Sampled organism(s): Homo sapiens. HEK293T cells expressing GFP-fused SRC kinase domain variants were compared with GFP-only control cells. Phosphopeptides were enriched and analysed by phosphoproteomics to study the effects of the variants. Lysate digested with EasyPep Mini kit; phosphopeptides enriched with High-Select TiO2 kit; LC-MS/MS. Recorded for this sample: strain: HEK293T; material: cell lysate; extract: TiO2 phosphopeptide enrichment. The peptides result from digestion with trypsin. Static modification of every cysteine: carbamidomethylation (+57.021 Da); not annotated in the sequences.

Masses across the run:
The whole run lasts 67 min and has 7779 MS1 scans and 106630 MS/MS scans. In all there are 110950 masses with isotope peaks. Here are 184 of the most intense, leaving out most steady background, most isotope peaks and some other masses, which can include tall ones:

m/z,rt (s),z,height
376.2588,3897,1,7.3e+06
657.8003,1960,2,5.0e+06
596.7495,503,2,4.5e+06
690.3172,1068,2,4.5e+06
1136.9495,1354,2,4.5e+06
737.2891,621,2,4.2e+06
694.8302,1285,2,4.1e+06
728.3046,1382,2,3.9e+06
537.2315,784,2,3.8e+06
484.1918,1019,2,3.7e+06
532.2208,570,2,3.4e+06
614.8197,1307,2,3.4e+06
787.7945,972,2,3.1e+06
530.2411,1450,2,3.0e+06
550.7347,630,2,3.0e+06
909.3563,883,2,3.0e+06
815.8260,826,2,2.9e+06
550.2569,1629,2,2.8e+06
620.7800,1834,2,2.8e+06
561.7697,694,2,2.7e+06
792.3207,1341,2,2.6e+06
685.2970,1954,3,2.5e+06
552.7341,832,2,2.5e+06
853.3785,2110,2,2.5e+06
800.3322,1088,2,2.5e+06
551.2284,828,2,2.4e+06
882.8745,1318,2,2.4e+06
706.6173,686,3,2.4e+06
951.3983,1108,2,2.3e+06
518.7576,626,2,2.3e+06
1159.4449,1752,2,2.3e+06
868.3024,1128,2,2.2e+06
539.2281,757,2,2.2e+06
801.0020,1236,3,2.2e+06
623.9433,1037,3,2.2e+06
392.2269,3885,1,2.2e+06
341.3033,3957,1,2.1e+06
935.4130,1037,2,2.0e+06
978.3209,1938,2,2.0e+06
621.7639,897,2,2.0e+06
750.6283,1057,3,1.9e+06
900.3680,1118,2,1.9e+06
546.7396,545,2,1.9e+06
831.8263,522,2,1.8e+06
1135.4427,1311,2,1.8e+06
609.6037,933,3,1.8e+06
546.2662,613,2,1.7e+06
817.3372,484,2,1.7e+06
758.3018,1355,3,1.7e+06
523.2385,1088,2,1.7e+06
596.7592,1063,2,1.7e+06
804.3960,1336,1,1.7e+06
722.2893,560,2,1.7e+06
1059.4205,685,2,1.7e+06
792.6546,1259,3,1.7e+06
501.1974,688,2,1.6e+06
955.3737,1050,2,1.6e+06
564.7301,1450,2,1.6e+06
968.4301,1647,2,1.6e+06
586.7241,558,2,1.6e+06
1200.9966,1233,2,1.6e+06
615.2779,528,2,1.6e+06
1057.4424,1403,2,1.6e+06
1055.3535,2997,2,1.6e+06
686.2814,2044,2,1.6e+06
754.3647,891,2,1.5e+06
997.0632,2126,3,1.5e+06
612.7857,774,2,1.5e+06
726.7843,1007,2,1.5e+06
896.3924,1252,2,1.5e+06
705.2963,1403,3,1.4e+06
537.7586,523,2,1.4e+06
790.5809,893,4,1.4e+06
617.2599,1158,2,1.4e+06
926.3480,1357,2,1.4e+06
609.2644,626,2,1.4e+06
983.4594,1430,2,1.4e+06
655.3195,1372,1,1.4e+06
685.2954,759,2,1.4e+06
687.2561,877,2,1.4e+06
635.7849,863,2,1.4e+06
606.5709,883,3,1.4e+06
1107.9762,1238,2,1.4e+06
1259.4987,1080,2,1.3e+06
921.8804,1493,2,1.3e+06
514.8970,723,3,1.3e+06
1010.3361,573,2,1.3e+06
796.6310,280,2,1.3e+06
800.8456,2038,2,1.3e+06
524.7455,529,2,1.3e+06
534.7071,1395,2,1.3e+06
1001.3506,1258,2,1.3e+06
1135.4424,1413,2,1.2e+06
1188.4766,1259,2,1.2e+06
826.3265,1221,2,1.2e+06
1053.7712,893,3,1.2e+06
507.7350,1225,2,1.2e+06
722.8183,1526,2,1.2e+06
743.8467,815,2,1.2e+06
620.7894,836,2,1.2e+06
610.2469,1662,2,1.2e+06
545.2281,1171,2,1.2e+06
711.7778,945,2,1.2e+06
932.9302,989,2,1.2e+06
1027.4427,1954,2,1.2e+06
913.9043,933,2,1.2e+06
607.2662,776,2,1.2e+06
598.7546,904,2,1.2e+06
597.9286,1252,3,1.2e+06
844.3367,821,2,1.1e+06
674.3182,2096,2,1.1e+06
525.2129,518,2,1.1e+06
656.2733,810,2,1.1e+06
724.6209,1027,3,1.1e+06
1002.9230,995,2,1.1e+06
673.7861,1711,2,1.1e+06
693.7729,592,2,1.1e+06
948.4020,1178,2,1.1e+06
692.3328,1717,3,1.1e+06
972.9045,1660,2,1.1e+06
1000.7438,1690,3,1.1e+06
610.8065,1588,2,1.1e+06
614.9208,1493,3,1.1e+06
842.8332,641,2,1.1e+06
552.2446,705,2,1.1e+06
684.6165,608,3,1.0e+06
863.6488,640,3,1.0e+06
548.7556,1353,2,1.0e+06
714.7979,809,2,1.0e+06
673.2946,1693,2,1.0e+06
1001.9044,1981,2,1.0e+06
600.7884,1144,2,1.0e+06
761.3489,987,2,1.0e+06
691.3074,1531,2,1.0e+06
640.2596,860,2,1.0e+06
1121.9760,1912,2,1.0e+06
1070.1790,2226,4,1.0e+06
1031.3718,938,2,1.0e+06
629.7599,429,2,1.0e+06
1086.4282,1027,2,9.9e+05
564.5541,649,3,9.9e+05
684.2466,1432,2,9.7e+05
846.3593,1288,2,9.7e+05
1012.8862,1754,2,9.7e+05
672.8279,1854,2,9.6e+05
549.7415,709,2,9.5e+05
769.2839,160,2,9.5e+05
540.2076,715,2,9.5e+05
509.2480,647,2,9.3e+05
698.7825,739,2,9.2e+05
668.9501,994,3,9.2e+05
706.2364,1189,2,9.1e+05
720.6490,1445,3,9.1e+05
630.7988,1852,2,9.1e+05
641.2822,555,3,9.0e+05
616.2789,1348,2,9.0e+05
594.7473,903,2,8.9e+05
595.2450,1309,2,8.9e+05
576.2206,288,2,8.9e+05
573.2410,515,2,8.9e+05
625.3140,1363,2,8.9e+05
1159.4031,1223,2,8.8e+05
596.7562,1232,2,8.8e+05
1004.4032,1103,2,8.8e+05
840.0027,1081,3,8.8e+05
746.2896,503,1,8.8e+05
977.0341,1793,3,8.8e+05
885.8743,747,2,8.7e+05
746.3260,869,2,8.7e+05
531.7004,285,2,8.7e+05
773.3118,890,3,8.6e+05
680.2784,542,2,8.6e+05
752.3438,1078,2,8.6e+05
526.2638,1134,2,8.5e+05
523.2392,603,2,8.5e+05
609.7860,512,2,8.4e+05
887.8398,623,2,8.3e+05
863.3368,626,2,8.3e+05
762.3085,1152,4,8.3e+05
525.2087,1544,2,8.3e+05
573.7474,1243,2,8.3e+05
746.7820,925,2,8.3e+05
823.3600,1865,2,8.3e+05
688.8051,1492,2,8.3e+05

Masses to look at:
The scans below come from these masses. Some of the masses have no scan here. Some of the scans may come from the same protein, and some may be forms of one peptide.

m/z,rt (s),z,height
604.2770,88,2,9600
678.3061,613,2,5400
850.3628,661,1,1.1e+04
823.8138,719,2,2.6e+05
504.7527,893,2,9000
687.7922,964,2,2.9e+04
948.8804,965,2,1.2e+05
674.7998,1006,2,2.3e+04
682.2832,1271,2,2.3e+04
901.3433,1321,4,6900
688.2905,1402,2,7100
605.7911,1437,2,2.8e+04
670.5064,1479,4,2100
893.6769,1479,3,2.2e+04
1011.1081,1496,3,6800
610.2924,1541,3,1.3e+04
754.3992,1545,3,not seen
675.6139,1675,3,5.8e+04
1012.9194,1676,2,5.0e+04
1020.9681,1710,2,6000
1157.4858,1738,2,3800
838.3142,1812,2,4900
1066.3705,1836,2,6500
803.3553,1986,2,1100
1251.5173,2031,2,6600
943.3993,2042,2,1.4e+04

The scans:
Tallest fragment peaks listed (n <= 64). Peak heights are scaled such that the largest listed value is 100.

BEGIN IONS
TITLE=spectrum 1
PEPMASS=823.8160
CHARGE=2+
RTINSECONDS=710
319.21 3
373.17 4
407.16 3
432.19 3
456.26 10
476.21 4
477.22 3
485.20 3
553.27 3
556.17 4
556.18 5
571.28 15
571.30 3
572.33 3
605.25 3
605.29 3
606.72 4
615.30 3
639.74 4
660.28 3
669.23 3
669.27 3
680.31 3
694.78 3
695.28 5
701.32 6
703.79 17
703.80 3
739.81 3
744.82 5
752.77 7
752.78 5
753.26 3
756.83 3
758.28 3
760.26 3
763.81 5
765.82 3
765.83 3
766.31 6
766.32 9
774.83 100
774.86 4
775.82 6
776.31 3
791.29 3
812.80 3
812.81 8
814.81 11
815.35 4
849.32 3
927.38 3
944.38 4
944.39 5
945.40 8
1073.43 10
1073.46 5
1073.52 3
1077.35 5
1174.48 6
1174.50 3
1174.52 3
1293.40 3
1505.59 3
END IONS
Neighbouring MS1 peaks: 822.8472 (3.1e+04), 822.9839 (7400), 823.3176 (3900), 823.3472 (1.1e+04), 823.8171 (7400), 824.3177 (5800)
Fragment annotation:
571.28: y5
553.27: y5-H2O
774.83: precursor-H3PO4^2
814.81: precursor-H2O^2
Proposed peptide: KY(ph)WNDCEPPDSR
How sure: less likely
Source protein: Histidine-rich glycoprotein (HRG, P04196), if the peptide is right

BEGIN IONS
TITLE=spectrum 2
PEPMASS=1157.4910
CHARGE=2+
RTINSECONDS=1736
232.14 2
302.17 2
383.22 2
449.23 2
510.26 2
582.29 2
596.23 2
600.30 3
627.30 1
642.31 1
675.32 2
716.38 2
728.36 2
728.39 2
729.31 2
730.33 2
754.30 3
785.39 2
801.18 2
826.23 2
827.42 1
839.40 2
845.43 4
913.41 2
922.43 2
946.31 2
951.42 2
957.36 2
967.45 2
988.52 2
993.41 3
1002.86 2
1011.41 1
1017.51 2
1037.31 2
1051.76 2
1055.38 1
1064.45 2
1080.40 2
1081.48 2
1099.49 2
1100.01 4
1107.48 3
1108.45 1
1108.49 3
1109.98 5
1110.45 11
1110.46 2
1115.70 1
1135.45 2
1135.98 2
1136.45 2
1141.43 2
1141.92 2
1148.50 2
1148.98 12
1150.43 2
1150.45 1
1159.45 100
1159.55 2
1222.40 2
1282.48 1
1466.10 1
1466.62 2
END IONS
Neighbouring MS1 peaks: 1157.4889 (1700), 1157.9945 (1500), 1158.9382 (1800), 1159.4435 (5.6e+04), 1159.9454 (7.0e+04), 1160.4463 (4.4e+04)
Fragment annotation:
729.31: y6
913.41: y8
1080.40: y9
957.36: y17^2
1064.45: y19^2
716.38: b7
845.43: b8
827.42: b8-H2O
1108.49: precursor-H3PO4^2
1148.50: precursor-H2O^2
1148.98: precursor-NH3^2
Proposed peptide: VSITSEVESTSNS(ph)PSSSS(ph)LQK
How sure: less likely
Not ruled out: VSITSEVESTSNS(ph)PSSS(ph)SLQK, less likely; VSITSEVESTSNS(ph)PSS(ph)SSLQK, less likely
Source protein: Copper-transporting ATPase 1 (ATP7A, Q04656), if the peptide is right

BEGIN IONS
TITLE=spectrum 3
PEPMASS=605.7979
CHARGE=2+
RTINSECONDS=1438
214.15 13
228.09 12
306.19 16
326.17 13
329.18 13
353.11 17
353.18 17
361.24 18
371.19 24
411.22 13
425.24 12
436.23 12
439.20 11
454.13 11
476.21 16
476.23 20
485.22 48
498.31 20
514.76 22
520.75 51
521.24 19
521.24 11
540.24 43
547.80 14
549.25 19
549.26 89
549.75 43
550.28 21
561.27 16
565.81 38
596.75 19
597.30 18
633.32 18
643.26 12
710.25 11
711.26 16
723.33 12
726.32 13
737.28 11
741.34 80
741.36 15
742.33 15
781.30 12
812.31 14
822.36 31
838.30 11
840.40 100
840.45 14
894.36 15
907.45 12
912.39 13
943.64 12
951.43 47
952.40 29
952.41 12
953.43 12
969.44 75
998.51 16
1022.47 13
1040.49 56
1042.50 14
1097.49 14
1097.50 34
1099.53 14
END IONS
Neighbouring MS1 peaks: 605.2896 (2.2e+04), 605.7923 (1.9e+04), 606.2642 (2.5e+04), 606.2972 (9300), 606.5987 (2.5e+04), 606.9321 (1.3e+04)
Fragment annotation:
361.24: y3
741.34: y5
840.40: y6
969.44: y7
485.22: y7^2
1040.49: y8
520.75: y8^2
1097.50: y9
549.26: y9^2
371.19: b4
476.21: b8^2
723.33: y5-H2O
951.43: y7-H2O
952.41: y7-NH3
476.23: y7-H2O^2
1022.47: y8-H2O
540.24: y9-H2O^2
353.18: b4-H2O
214.15: a3
Proposed peptide: LGAEVY(ph)HTLK
How sure: almost certain
Source protein: Gamma-enolase (ENO2, P09104)

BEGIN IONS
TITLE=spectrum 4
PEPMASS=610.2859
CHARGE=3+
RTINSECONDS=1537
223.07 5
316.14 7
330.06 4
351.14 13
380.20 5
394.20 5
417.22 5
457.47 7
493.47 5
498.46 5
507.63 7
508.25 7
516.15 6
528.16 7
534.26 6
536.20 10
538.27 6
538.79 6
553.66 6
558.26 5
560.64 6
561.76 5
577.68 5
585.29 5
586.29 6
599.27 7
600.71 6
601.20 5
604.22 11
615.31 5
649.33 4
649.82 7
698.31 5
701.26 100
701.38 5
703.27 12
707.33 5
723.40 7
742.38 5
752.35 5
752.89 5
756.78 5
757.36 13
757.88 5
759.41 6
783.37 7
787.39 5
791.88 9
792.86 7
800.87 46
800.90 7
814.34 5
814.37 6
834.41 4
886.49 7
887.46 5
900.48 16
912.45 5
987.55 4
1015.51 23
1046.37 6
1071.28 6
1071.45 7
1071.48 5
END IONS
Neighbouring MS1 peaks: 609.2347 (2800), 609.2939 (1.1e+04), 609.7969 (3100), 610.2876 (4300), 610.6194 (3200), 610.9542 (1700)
Fragment annotation:
604.22: y4
701.26: y5
351.14: y5^2
814.34: y6
1071.45: y8
649.82: y10^2
757.36: y12^2
800.87: y13^2
316.14: b3
887.46: b8
1015.51: b9
508.25: b9^2
698.31: y11-NH3^2
791.88: y13-H2O^2
Proposed peptide: DISTNKVEQIPY(ph)GER
How sure: almost certain
Source protein: YLP motif-containing protein 1 (YLPM1, P49750)

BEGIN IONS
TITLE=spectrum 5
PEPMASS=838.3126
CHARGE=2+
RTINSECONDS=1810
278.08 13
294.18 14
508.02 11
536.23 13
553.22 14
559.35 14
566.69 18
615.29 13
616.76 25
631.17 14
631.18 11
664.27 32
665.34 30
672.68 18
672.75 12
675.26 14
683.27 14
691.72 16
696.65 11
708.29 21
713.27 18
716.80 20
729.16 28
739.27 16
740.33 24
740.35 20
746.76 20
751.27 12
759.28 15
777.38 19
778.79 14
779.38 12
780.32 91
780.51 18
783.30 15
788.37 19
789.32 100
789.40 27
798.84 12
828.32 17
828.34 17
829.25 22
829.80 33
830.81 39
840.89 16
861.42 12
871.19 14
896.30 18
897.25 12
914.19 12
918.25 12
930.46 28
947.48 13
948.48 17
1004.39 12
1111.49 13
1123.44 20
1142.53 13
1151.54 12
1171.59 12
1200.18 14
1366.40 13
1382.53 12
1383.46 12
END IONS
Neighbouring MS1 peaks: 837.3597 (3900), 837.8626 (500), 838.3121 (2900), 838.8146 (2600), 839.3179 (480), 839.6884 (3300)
Fragment annotation:
294.18: y2
665.34: y5
779.38: y6
947.48: y8
713.27: y12^2
729.16: b6
897.25: b8
691.72: b12^2
930.46: y8-NH3
664.27: y12-H3PO4^2
631.18: b6-H3PO4
789.32: precursor-H3PO4^2
829.80: precursor-NH3^2
Proposed peptide: YSS(ph)SGS(ph)PANSFHFK
How sure: less likely
Not ruled out: YSSS(ph)GS(ph)PANSFHFK, less likely; Y(ph)SSSGS(ph)PANSFHFK, less likely; YSS(ph)S(ph)GSPANSFHFK, less likely
Source protein: Eukaryotic elongation factor 2 kinase (EEF2K, O00418), if the peptide is right

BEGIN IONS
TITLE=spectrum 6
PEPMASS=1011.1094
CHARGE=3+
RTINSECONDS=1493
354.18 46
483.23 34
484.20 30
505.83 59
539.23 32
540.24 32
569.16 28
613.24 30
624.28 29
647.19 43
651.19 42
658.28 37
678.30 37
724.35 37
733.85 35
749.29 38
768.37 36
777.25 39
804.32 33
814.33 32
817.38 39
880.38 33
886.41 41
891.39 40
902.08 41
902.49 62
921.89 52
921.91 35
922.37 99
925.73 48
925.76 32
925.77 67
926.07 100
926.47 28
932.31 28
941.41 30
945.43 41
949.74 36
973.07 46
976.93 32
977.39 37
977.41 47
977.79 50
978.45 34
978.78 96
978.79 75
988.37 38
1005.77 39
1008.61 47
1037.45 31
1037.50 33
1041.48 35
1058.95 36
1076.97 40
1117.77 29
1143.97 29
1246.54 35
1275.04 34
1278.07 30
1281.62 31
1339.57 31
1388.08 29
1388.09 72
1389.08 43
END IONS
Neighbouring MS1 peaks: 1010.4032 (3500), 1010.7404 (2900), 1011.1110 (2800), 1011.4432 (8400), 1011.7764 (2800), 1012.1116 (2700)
Fragment annotation:
1246.54: y22^2
1275.04: y23^2
1339.57: y24^2
1388.09: y25^2
354.18: b5
483.23: b6
540.24: b7
880.38: b10
978.45: precursor-H3PO4^3
978.79: precursor-H3PO4^3+i
Proposed peptide: GGAAPEGPNEAEVTS(ph)GKPEQEVPDAEEEK
How sure: about even
Not ruled out: GGAAPEGPNEAEVT(ph)SGKPEQEVPDAEEEK, less likely
Source protein: Nuclear autoantigenic sperm protein (NASP, P49321), if the peptide is right

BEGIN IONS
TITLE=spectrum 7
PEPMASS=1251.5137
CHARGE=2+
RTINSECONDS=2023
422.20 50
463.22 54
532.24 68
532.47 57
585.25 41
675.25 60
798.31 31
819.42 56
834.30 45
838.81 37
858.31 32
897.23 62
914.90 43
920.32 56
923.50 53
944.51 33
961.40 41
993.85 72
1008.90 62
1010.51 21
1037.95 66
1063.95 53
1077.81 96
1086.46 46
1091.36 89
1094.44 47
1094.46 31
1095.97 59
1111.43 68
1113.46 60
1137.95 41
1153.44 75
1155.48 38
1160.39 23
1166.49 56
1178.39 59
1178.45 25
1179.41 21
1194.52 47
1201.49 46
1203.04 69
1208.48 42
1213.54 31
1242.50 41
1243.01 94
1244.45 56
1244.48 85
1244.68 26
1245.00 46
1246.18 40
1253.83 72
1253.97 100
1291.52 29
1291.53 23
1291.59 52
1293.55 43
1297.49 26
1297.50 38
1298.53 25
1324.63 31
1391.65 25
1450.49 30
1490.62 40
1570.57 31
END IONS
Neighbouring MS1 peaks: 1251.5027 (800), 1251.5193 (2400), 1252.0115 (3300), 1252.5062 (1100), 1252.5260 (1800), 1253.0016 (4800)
Fragment annotation:
675.25: y4
1091.36: y8
1178.39: y9
1291.52: y10
463.22: b4
1324.63: b12
1160.39: y9-H2O
1178.45: y20-NH3^2
532.24: b5-H2O
1094.44: b10-H2O
1242.50: precursor-H2O^2
1243.01: precursor-NH3^2
Proposed peptide: EVFSSCSSEVVLSGDDEEY(ph)QR
How sure: about even
Source protein: Neuroblast differentiation-associated protein AHNAK (AHNAK, Q09666), if the peptide is right

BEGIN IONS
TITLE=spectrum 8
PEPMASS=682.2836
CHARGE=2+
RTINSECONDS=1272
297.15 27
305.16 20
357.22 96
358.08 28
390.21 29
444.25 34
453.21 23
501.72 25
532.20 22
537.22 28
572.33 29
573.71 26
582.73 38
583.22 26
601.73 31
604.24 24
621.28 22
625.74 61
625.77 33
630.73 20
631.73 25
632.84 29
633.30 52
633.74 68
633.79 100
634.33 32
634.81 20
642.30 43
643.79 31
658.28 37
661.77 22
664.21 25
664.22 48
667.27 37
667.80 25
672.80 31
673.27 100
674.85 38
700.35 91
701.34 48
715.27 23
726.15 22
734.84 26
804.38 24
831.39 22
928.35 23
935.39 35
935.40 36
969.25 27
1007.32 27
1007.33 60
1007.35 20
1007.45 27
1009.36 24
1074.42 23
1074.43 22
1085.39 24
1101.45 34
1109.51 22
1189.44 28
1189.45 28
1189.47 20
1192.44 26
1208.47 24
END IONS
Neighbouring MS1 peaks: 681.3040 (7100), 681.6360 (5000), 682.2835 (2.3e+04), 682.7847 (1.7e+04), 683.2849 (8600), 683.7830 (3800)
Fragment annotation:
664.22: y4
1007.33: y7
625.74: y9^2
357.22: b3
700.35: b6
831.39: b7
1074.42: b8
1189.44: b9
573.71: y8-NH3^2
633.30: precursor-H3PO4^2
673.27: precursor-H2O^2
Proposed peptide: ISRPMDMY(ph)DR
How sure: almost certain
Source protein: YLP motif-containing protein 1 (YLPM1, P49750)

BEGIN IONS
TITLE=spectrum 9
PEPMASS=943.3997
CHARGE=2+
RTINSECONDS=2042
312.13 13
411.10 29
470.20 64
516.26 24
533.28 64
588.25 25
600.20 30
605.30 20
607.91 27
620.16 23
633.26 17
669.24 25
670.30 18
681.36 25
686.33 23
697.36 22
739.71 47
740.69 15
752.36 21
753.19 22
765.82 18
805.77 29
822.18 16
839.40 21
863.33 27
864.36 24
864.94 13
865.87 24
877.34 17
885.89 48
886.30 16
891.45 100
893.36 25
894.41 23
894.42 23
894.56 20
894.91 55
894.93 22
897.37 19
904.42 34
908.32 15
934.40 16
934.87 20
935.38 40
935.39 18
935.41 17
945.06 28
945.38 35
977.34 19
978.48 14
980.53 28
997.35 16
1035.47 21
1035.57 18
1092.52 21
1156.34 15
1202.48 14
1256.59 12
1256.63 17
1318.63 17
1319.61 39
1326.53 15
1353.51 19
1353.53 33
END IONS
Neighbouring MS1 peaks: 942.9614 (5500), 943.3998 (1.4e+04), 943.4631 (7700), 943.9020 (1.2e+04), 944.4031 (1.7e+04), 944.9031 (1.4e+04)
Fragment annotation:
533.28: y4
891.45: y7
978.48: y8
1092.52: y9
1318.63: y11
864.36: y14^2
908.32: b8
1353.51: b12
516.26: y4-NH3
470.20: b5-H3PO4
897.37: b9-H3PO4
977.34: b9-H2O
894.41: precursor-H3PO4^2
934.40: precursor-H2O^2
Proposed peptide: SANNT(ph)PENSPNFPNFR
How sure: more likely than not
Not ruled out: S(ph)ANNTPENSPNFPNFR, less likely
Source protein: Bromodomain adjacent to zinc finger domain protein 1A (BAZ1A, Q9NRL2)

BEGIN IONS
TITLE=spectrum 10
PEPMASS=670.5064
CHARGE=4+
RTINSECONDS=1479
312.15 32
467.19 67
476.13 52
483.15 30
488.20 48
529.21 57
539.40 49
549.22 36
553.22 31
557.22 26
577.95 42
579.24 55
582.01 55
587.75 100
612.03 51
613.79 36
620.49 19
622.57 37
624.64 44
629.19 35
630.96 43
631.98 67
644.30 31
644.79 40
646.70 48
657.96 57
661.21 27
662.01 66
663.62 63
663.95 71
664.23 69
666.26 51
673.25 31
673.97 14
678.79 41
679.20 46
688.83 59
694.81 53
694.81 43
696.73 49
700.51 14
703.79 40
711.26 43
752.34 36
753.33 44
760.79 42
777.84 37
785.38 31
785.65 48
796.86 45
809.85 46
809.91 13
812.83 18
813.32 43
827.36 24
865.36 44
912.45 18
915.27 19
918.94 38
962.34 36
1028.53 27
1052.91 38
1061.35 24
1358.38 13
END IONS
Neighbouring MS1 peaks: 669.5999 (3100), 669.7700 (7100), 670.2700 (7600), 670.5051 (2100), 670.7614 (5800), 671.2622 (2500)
Fragment annotation:
587.75: y8^2
644.30: y9^2
694.81: y10^2
752.34: y11^2
809.85: y12^2
1052.91: y15^2
1061.35: b7
696.73: b10^2
579.24: y8-NH3^2
865.36: y13-NH3^2
557.22: b4-H2O
915.27: b6-H2O
666.26: precursor-NH3^4
Proposed peptide: ECERDY(ph)QDDTLELY(ph)NREDR
How sure: highly likely
Source protein: YLP motif-containing protein 1 (YLPM1, P49750)

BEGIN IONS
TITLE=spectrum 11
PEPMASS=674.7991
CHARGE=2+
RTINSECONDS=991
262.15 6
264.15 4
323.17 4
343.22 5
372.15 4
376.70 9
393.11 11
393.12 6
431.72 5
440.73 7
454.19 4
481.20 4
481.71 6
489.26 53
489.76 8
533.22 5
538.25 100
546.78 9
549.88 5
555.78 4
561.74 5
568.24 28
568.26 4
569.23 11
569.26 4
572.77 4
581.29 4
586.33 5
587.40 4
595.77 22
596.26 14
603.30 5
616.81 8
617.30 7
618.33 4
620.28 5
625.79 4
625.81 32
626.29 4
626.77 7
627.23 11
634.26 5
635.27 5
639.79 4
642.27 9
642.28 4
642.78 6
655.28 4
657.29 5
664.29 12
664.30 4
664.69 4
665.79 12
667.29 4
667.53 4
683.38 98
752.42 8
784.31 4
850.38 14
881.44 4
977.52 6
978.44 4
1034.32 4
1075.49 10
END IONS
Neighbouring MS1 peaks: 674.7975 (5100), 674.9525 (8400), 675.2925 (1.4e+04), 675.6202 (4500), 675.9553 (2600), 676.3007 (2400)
Fragment annotation:
262.15: y2
586.33: y5
683.38: y6
850.38: y7
978.44: y8
1075.49: y9
538.25: y9^2
595.77: y10^2
752.42: y7-H3PO4
376.70: y7-H3PO4^2
440.73: y8-H3PO4^2
977.52: y9-H3PO4
489.26: y9-H3PO4^2
546.78: y10-H3PO4^2
481.20: b5-H2O
568.24: b6-H3PO4
625.81: precursor-H3PO4^2
665.79: precursor-H2O^2
323.17: internal PPQ
Proposed peptide: ASDPQS(ph)PPQVSR
How sure: almost certain
Source protein: Serine/threonine-protein kinase TAO1 (TAOK1, Q7L7X3)

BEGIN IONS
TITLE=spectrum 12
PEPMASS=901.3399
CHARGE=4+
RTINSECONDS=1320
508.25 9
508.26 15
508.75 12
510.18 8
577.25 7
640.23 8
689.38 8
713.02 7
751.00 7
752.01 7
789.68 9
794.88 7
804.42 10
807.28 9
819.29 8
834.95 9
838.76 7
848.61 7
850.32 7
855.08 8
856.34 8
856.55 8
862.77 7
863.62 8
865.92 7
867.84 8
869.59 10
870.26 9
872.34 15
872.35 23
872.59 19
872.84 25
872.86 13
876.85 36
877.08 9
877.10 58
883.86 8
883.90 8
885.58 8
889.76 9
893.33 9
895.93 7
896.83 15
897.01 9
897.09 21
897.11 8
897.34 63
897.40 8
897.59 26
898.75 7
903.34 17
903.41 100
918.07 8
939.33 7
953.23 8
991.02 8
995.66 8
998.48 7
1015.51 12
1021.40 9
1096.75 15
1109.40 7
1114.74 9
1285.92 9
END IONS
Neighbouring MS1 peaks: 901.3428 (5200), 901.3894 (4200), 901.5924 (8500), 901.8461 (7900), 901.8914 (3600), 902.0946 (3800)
Fragment annotation:
689.38: y6
804.42: y7
1015.51: y9
508.26: y9^2
751.00: y19^3
862.77: b14^2
1114.74: b28^3
998.48: y9-NH3
1285.92: b21-NH3^2
876.85: precursor-H3PO4^4
896.83: precursor-H2O^4
897.09: precursor-NH3^4
877.10: precursor-H3PO4^4+i
897.34: precursor-NH3^4+i
897.59: precursor-NH3^4+2i
Proposed peptide: EGEET(ph)EGS(ph)EEDDKENDKTEEM(ox)PNDSVLENK
How sure: less likely
Not ruled out: EGEETEGS(ph)EEDDKENDKT(ph)EEM(ox)PNDSVLENK, less likely; EGEET(ph)EGSEEDDKENDKT(ph)EEM(ox)PNDSVLENK, less likely
Source protein: Nuclear autoantigenic sperm protein (NASP, P49321), if the peptide is right

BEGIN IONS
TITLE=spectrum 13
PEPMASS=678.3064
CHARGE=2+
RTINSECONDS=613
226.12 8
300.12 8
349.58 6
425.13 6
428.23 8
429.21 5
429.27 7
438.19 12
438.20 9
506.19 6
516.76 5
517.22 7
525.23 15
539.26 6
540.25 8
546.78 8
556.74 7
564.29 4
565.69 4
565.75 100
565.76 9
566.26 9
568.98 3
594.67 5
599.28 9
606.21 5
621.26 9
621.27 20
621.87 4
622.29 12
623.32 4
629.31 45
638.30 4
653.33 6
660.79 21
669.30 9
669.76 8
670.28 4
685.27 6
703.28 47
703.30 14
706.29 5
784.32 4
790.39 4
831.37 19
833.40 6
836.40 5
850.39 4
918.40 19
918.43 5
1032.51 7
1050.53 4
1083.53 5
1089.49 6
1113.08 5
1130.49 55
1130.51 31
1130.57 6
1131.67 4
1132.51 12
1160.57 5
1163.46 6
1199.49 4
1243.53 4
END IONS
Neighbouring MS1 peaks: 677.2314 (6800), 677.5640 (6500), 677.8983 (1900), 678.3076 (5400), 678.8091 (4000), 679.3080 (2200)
Fragment annotation:
703.28: y5
831.37: y6
918.40: y7
517.22: y8^2
1130.49: y9
565.75: y9^2
226.12: b2
438.19: b4
525.23: b5
653.33: b6
685.27: y5-H2O
556.74: y9-H2O^2
621.26: y10-NH3^2
833.40: b8-H2O
1163.46: b10-H2O
629.31: precursor-H3PO4^2
669.30: precursor-H2O^2
300.12: internal PDS
Proposed peptide: PQPDSKPTY(ph)SR
How sure: more likely than not
Not ruled out: PQPDSKPTYS(ph)R, less likely
Source protein: Bromodomain adjacent to zinc finger domain protein 1A (BAZ1A, Q9NRL2)

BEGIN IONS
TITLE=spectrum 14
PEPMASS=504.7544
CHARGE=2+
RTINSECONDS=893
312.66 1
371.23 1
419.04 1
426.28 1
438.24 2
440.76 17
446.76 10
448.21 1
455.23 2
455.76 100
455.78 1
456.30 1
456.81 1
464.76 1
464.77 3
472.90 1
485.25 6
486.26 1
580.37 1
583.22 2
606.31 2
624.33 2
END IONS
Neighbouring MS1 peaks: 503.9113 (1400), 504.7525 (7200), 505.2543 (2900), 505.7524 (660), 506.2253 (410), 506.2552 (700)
Fragment annotation:
583.22: y5
426.28: b4
485.25: y5-H3PO4
455.76: precursor-H3PO4^2
Proposed peptide: GLVRPGS(ph)SR
How sure: less likely
Not ruled out: GLVRPGSS(ph)R, less likely
Source protein: YLP motif-containing protein 1 (YLPM1, P49750), if the peptide is right

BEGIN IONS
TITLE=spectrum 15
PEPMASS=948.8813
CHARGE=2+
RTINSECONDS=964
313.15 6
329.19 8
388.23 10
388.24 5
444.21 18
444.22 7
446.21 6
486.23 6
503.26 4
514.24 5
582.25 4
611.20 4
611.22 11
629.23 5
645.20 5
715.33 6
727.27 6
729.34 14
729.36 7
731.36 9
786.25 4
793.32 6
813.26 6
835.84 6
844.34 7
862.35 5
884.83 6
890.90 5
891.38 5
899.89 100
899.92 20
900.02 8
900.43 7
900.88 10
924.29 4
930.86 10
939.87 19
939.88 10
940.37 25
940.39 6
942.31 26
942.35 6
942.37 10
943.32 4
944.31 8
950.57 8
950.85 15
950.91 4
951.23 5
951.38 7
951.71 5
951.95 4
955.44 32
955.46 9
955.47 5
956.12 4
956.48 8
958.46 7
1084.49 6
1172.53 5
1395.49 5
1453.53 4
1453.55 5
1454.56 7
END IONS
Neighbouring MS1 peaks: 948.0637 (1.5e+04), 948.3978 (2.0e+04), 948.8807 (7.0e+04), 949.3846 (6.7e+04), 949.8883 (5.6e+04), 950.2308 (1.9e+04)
Fragment annotation:
388.23: y3
503.26: y4
729.36: y6
955.44: y8
1084.49: y9
1453.55: y12
727.27: y12^2
884.83: y15^2
444.21: b4
611.22: b5
813.26: b7
942.31: b8
486.23: y4-NH3
835.84: y15-H3PO4^2
844.34: b8-H3PO4
924.29: b8-H2O
899.89: precursor-H3PO4^2
939.87: precursor-H2O^2
940.37: precursor-NH3^2
1454.56: y12+i
Proposed peptide: KAEDS(ph)DSEPEPEDNVR
How sure: about even
Not ruled out: KAEDSDS(ph)EPEPEDNVR, less likely
Source protein: 5'-3' exoribonuclease 2 (XRN2, Q9H0D6)

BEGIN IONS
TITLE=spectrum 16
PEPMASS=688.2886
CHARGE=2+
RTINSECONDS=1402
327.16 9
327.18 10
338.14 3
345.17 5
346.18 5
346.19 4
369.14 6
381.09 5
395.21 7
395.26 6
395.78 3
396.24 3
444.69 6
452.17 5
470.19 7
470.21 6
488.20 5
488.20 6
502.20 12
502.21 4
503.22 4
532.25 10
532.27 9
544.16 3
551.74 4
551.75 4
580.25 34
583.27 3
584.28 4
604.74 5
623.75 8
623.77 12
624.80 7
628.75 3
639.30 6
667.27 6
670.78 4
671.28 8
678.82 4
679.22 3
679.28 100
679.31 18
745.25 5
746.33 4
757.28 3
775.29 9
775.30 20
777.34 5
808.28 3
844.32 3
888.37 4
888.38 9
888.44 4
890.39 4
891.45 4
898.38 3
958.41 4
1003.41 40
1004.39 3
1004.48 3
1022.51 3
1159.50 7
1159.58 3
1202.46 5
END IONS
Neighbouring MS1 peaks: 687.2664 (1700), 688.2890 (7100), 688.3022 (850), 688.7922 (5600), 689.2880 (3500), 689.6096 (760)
Fragment annotation:
395.21: y3
532.27: y4
775.30: y5
888.38: y6
444.69: y6^2
1003.41: y7
502.20: y7^2
551.74: y8^2
1159.50: y9
580.25: y9^2
623.77: y10^2
488.20: b5
844.32: b7
470.19: b5-H2O
583.27: b6-H2O
639.30: precursor-H3PO4^2
679.28: precursor-H2O^2
544.16: internal Y(ph)HY
Proposed peptide: ESGVDIY(ph)HYGR
How sure: almost certain
Source protein: Meiosis-specific coiled-coil domain-containing protein MEIOC (MEIOC, A2RUB1)

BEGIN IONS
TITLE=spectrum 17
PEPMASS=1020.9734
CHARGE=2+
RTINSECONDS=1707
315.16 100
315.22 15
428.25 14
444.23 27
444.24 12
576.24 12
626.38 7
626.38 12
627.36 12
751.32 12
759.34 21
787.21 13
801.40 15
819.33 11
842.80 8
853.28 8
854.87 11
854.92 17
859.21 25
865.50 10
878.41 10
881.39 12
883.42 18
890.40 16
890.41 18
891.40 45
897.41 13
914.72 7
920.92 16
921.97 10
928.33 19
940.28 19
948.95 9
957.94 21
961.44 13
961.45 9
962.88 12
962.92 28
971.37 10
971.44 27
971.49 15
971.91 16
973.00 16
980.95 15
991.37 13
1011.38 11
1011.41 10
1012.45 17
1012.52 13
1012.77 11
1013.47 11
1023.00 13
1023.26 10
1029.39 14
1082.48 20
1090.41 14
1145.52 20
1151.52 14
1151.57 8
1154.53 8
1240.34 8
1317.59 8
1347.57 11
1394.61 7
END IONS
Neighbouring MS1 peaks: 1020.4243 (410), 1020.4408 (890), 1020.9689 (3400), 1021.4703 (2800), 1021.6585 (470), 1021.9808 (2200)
Fragment annotation:
315.16: y3
428.25: y4
890.40: y8
961.44: y9
1145.52: y11
920.92: y17^2
444.23: b4
1151.52: b11
878.41: b8-H2O
1317.59: b13-H3PO4
854.87: b16-H2O^2
1012.45: precursor-NH3^2
576.24: internal PS(ph)PTL
Proposed peptide: EASRPPEEPSAPS(ph)PTLPAQ
How sure: more likely than not
Source protein: Negative elongation factor A (NELFA, Q9H3P2), if the peptide is right

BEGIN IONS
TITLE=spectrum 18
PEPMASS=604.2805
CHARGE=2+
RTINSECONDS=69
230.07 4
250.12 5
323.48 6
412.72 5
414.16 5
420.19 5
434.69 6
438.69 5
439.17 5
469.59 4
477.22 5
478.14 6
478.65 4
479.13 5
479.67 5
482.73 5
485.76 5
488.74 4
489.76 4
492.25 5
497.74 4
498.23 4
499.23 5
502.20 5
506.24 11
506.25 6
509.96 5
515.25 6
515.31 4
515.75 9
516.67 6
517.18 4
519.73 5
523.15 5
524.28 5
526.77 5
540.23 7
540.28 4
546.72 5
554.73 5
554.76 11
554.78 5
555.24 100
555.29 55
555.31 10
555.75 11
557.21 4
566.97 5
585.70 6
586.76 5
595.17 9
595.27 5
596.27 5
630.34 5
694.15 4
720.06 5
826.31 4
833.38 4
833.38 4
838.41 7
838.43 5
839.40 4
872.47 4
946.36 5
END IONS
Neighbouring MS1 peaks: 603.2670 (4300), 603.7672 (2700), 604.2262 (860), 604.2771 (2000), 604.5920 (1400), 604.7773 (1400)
Fragment annotation: no assignments
Proposed peptide: not identified

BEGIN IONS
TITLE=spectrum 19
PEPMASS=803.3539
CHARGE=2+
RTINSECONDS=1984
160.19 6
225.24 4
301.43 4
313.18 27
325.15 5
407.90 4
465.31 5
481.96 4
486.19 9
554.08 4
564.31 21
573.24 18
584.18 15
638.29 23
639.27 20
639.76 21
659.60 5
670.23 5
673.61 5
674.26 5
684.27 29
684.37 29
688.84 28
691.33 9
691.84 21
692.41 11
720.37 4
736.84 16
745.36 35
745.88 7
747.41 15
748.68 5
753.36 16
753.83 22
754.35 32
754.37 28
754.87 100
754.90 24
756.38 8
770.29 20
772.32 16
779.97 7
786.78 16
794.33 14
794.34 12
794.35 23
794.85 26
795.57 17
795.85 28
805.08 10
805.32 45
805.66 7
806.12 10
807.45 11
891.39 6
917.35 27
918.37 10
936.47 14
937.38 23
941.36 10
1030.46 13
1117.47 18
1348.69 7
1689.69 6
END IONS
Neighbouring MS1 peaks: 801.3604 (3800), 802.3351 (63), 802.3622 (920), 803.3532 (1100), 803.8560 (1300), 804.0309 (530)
Fragment annotation:
692.41: y5
807.45: y6
936.47: y7
1117.47: y8
670.23: b5
754.37: precursor-H3PO4^2
794.35: precursor-H2O^2
794.85: precursor-NH3^2
Proposed peptide: CQSLT(ph)EDLEFRK
How sure: more likely than not
Not ruled out: CQS(ph)LTEDLEFRK, less likely
Source protein: Lamin-B1 (LMNB1, P20700)

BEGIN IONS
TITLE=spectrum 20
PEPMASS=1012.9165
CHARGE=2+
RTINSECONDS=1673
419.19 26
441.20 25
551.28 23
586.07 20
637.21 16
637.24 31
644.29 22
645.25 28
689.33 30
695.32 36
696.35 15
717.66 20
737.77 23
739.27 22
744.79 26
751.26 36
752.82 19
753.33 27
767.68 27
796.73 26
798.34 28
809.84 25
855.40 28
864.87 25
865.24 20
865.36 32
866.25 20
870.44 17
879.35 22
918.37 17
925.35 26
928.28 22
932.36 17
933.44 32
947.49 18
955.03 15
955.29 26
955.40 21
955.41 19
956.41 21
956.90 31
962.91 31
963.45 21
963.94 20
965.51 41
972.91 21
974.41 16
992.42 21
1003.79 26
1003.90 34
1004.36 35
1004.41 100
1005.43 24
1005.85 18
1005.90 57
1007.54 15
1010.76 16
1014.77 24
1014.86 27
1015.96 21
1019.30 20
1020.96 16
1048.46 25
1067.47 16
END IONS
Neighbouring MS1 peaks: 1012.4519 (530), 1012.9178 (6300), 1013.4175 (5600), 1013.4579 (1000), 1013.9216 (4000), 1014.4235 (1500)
Fragment annotation:
419.19: y3
689.33: y5
932.36: y6
644.29: y9^2
809.84: y12^2
955.40: y14^2
637.21: b5
864.87: y13-H2O^2
865.36: y13-NH3^2
963.94: precursor-H3PO4^2
1003.90: precursor-H2O^2
1004.41: precursor-NH3^2
Proposed peptide: DYQDDTLELY(ph)NREDR
How sure: highly likely
Not ruled out: DYQDDT(ph)LELYNREDR, less likely
Source protein: YLP motif-containing protein 1 (YLPM1, P49750)

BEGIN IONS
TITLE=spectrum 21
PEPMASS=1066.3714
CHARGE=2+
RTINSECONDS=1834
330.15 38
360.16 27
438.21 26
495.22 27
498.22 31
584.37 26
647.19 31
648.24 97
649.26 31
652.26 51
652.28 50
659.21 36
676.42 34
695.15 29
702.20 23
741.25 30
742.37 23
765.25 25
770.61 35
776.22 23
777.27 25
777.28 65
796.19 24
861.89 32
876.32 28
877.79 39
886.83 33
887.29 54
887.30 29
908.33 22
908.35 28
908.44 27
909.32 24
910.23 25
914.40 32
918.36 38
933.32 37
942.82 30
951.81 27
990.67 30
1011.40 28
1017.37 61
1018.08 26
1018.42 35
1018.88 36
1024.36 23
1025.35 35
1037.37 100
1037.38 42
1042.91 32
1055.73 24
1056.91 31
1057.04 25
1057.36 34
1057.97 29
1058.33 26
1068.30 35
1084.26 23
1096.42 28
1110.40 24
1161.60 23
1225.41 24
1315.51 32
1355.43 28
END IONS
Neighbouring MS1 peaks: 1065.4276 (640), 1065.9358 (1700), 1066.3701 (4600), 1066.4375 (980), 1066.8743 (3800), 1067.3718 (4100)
Fragment annotation:
648.24: y4
777.28: y5
908.33: y6
1037.37: y7
360.16: b3
652.26: b5
877.79: y12-H2O^2
1017.37: precursor-H3PO4^2
1057.36: precursor-H2O^2
Proposed peptide: VMEYEY(ph)EAEMEETY(ph)R
How sure: more likely than not
Not ruled out: VMEY(ph)EYEAEMEETY(ph)R, less likely
Source protein: YLP motif-containing protein 1 (YLPM1, P49750)

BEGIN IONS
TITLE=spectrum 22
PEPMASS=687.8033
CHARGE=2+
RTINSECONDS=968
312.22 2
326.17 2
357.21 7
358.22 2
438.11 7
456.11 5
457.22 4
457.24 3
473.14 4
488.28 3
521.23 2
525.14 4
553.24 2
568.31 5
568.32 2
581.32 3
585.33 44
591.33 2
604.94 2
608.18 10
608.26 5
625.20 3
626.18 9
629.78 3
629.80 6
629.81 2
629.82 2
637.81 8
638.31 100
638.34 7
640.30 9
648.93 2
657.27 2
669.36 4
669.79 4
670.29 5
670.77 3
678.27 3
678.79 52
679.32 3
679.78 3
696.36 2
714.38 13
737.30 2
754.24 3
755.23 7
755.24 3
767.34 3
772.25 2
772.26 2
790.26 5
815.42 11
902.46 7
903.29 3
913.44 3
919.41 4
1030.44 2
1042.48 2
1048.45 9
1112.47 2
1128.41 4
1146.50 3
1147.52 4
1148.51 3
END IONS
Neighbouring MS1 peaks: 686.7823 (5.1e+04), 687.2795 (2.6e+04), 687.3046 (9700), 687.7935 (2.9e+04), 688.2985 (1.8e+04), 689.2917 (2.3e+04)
Fragment annotation:
488.28: y4
585.33: y5
714.38: y6
815.42: y7
902.46: y8
473.14: b3
790.26: b6
357.21: y3-NH3
568.31: y5-NH3
696.36: y6-H2O
456.11: b3-NH3
772.26: b6-H2O
678.79: precursor-H2O^2
Proposed peptide: QTY(ph)STEPNNLK
How sure: highly likely
Not ruled out: QT(ph)YSTEPNNLK, less likely
Source protein: Large ribosomal subunit protein eL28 (RPL28, P46779)

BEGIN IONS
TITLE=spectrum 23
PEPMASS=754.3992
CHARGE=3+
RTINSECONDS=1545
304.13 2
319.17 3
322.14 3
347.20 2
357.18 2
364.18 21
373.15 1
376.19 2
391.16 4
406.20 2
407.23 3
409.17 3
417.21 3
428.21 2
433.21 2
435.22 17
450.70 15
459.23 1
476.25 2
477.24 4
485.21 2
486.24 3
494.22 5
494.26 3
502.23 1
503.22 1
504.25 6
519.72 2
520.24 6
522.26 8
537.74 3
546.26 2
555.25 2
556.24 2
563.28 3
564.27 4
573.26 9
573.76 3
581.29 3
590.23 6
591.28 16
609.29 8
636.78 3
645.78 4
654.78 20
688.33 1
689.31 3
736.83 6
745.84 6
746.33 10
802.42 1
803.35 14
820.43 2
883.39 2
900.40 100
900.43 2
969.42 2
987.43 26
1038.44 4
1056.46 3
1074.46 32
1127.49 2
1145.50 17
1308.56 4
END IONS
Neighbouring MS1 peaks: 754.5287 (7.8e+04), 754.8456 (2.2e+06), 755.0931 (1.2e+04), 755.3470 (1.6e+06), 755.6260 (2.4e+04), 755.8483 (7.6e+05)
Fragment annotation:
502.23: b4
688.33: b6
1308.56: b10
Proposed peptide: CLEVVSIY(ph)YTLPRKPSKK
How sure: less likely
Not ruled out: CLEVVSIYY(ph)TLPRKPSKK, less likely; CLEVVSIYYTLPRKPS(ph)KK, less likely
Source protein: Exophilin-5 (EXPH5, Q8NEV8), if the peptide is right

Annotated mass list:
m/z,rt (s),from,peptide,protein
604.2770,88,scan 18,unlabelled,-
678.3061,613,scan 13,PQPDSKPTY(ph)SR (site uncertain),BAZ1A
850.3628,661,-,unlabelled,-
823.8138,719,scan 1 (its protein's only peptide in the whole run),KY(ph)WNDCEPPDSR (only a guess),"HRG, if the peptide is right (rests on one peptide)"
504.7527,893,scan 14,GLVRPGS(ph)SR (only a guess),"YLPM1, if the peptide is right"
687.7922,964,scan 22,QTY(ph)STEPNNLK (site uncertain),RPL28
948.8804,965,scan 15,KAEDS(ph)DSEPEPEDNVR (site uncertain),XRN2
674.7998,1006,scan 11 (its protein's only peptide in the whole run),ASDPQS(ph)PPQVSR,TAOK1 (rests on one peptide)
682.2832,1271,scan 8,ISRPMDMY(ph)DR,YLPM1
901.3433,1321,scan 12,EGEET(ph)EGS(ph)EEDDKENDKTEEM(ox)PNDSVLENK (only a guess),"NASP, if the peptide is right"
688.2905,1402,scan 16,ESGVDIY(ph)HYGR,MEIOC
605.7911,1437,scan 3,LGAEVY(ph)HTLK,ENO2
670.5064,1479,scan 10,ECERDY(ph)QDDTLELY(ph)NREDR,YLPM1
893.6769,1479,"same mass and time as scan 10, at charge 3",ECERDY(ph)QDDTLELY(ph)NREDR,YLPM1
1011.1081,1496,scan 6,GGAAPEGPNEAEVTS(ph)GKPEQEVPDAEEEK (only a guess),"NASP, if the peptide is right"
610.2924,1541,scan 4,DISTNKVEQIPY(ph)GER,YLPM1
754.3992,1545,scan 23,CLEVVSIY(ph)YTLPRKPSKK (only a guess),"EXPH5, if the peptide is right"
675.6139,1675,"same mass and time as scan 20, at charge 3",DYQDDTLELY(ph)NREDR (site uncertain),YLPM1
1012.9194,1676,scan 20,DYQDDTLELY(ph)NREDR (site uncertain),YLPM1
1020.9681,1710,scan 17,EASRPPEEPSAPS(ph)PTLPAQ (uncertain),"NELFA, if the peptide is right"
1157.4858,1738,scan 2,VSITSEVESTSNS(ph)PSSSS(ph)LQK (only a guess),"ATP7A, if the peptide is right"
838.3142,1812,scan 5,YSS(ph)SGS(ph)PANSFHFK (only a guess),"EEF2K, if the peptide is right"
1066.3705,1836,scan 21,VMEYEY(ph)EAEMEETY(ph)R (site uncertain),YLPM1
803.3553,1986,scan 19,CQSLT(ph)EDLEFRK (site uncertain),LMNB1
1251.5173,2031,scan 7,EVFSSCSSEVVLSGDDEEY(ph)QR (uncertain),"AHNAK, if the peptide is right"
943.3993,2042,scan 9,SANNT(ph)PENSPNFPNFR (site uncertain),BAZ1A

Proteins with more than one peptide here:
- Scans 4, 8, 10, 20 and 21: 5 peptides of YLP motif-containing protein 1 (YLPM1, P49750). These scans cover residues 1229-1247, 1293-1302, 1647-1661 and 1896-1910 of its 2146 residues. Scan 14 may belong here too.
- Scans 9 and 13: 2 peptides of Bromodomain adjacent to zinc finger domain protein 1A (BAZ1A, Q9NRL2). These scans cover residues 947-957 and 1363-1378 of its 1556 residues.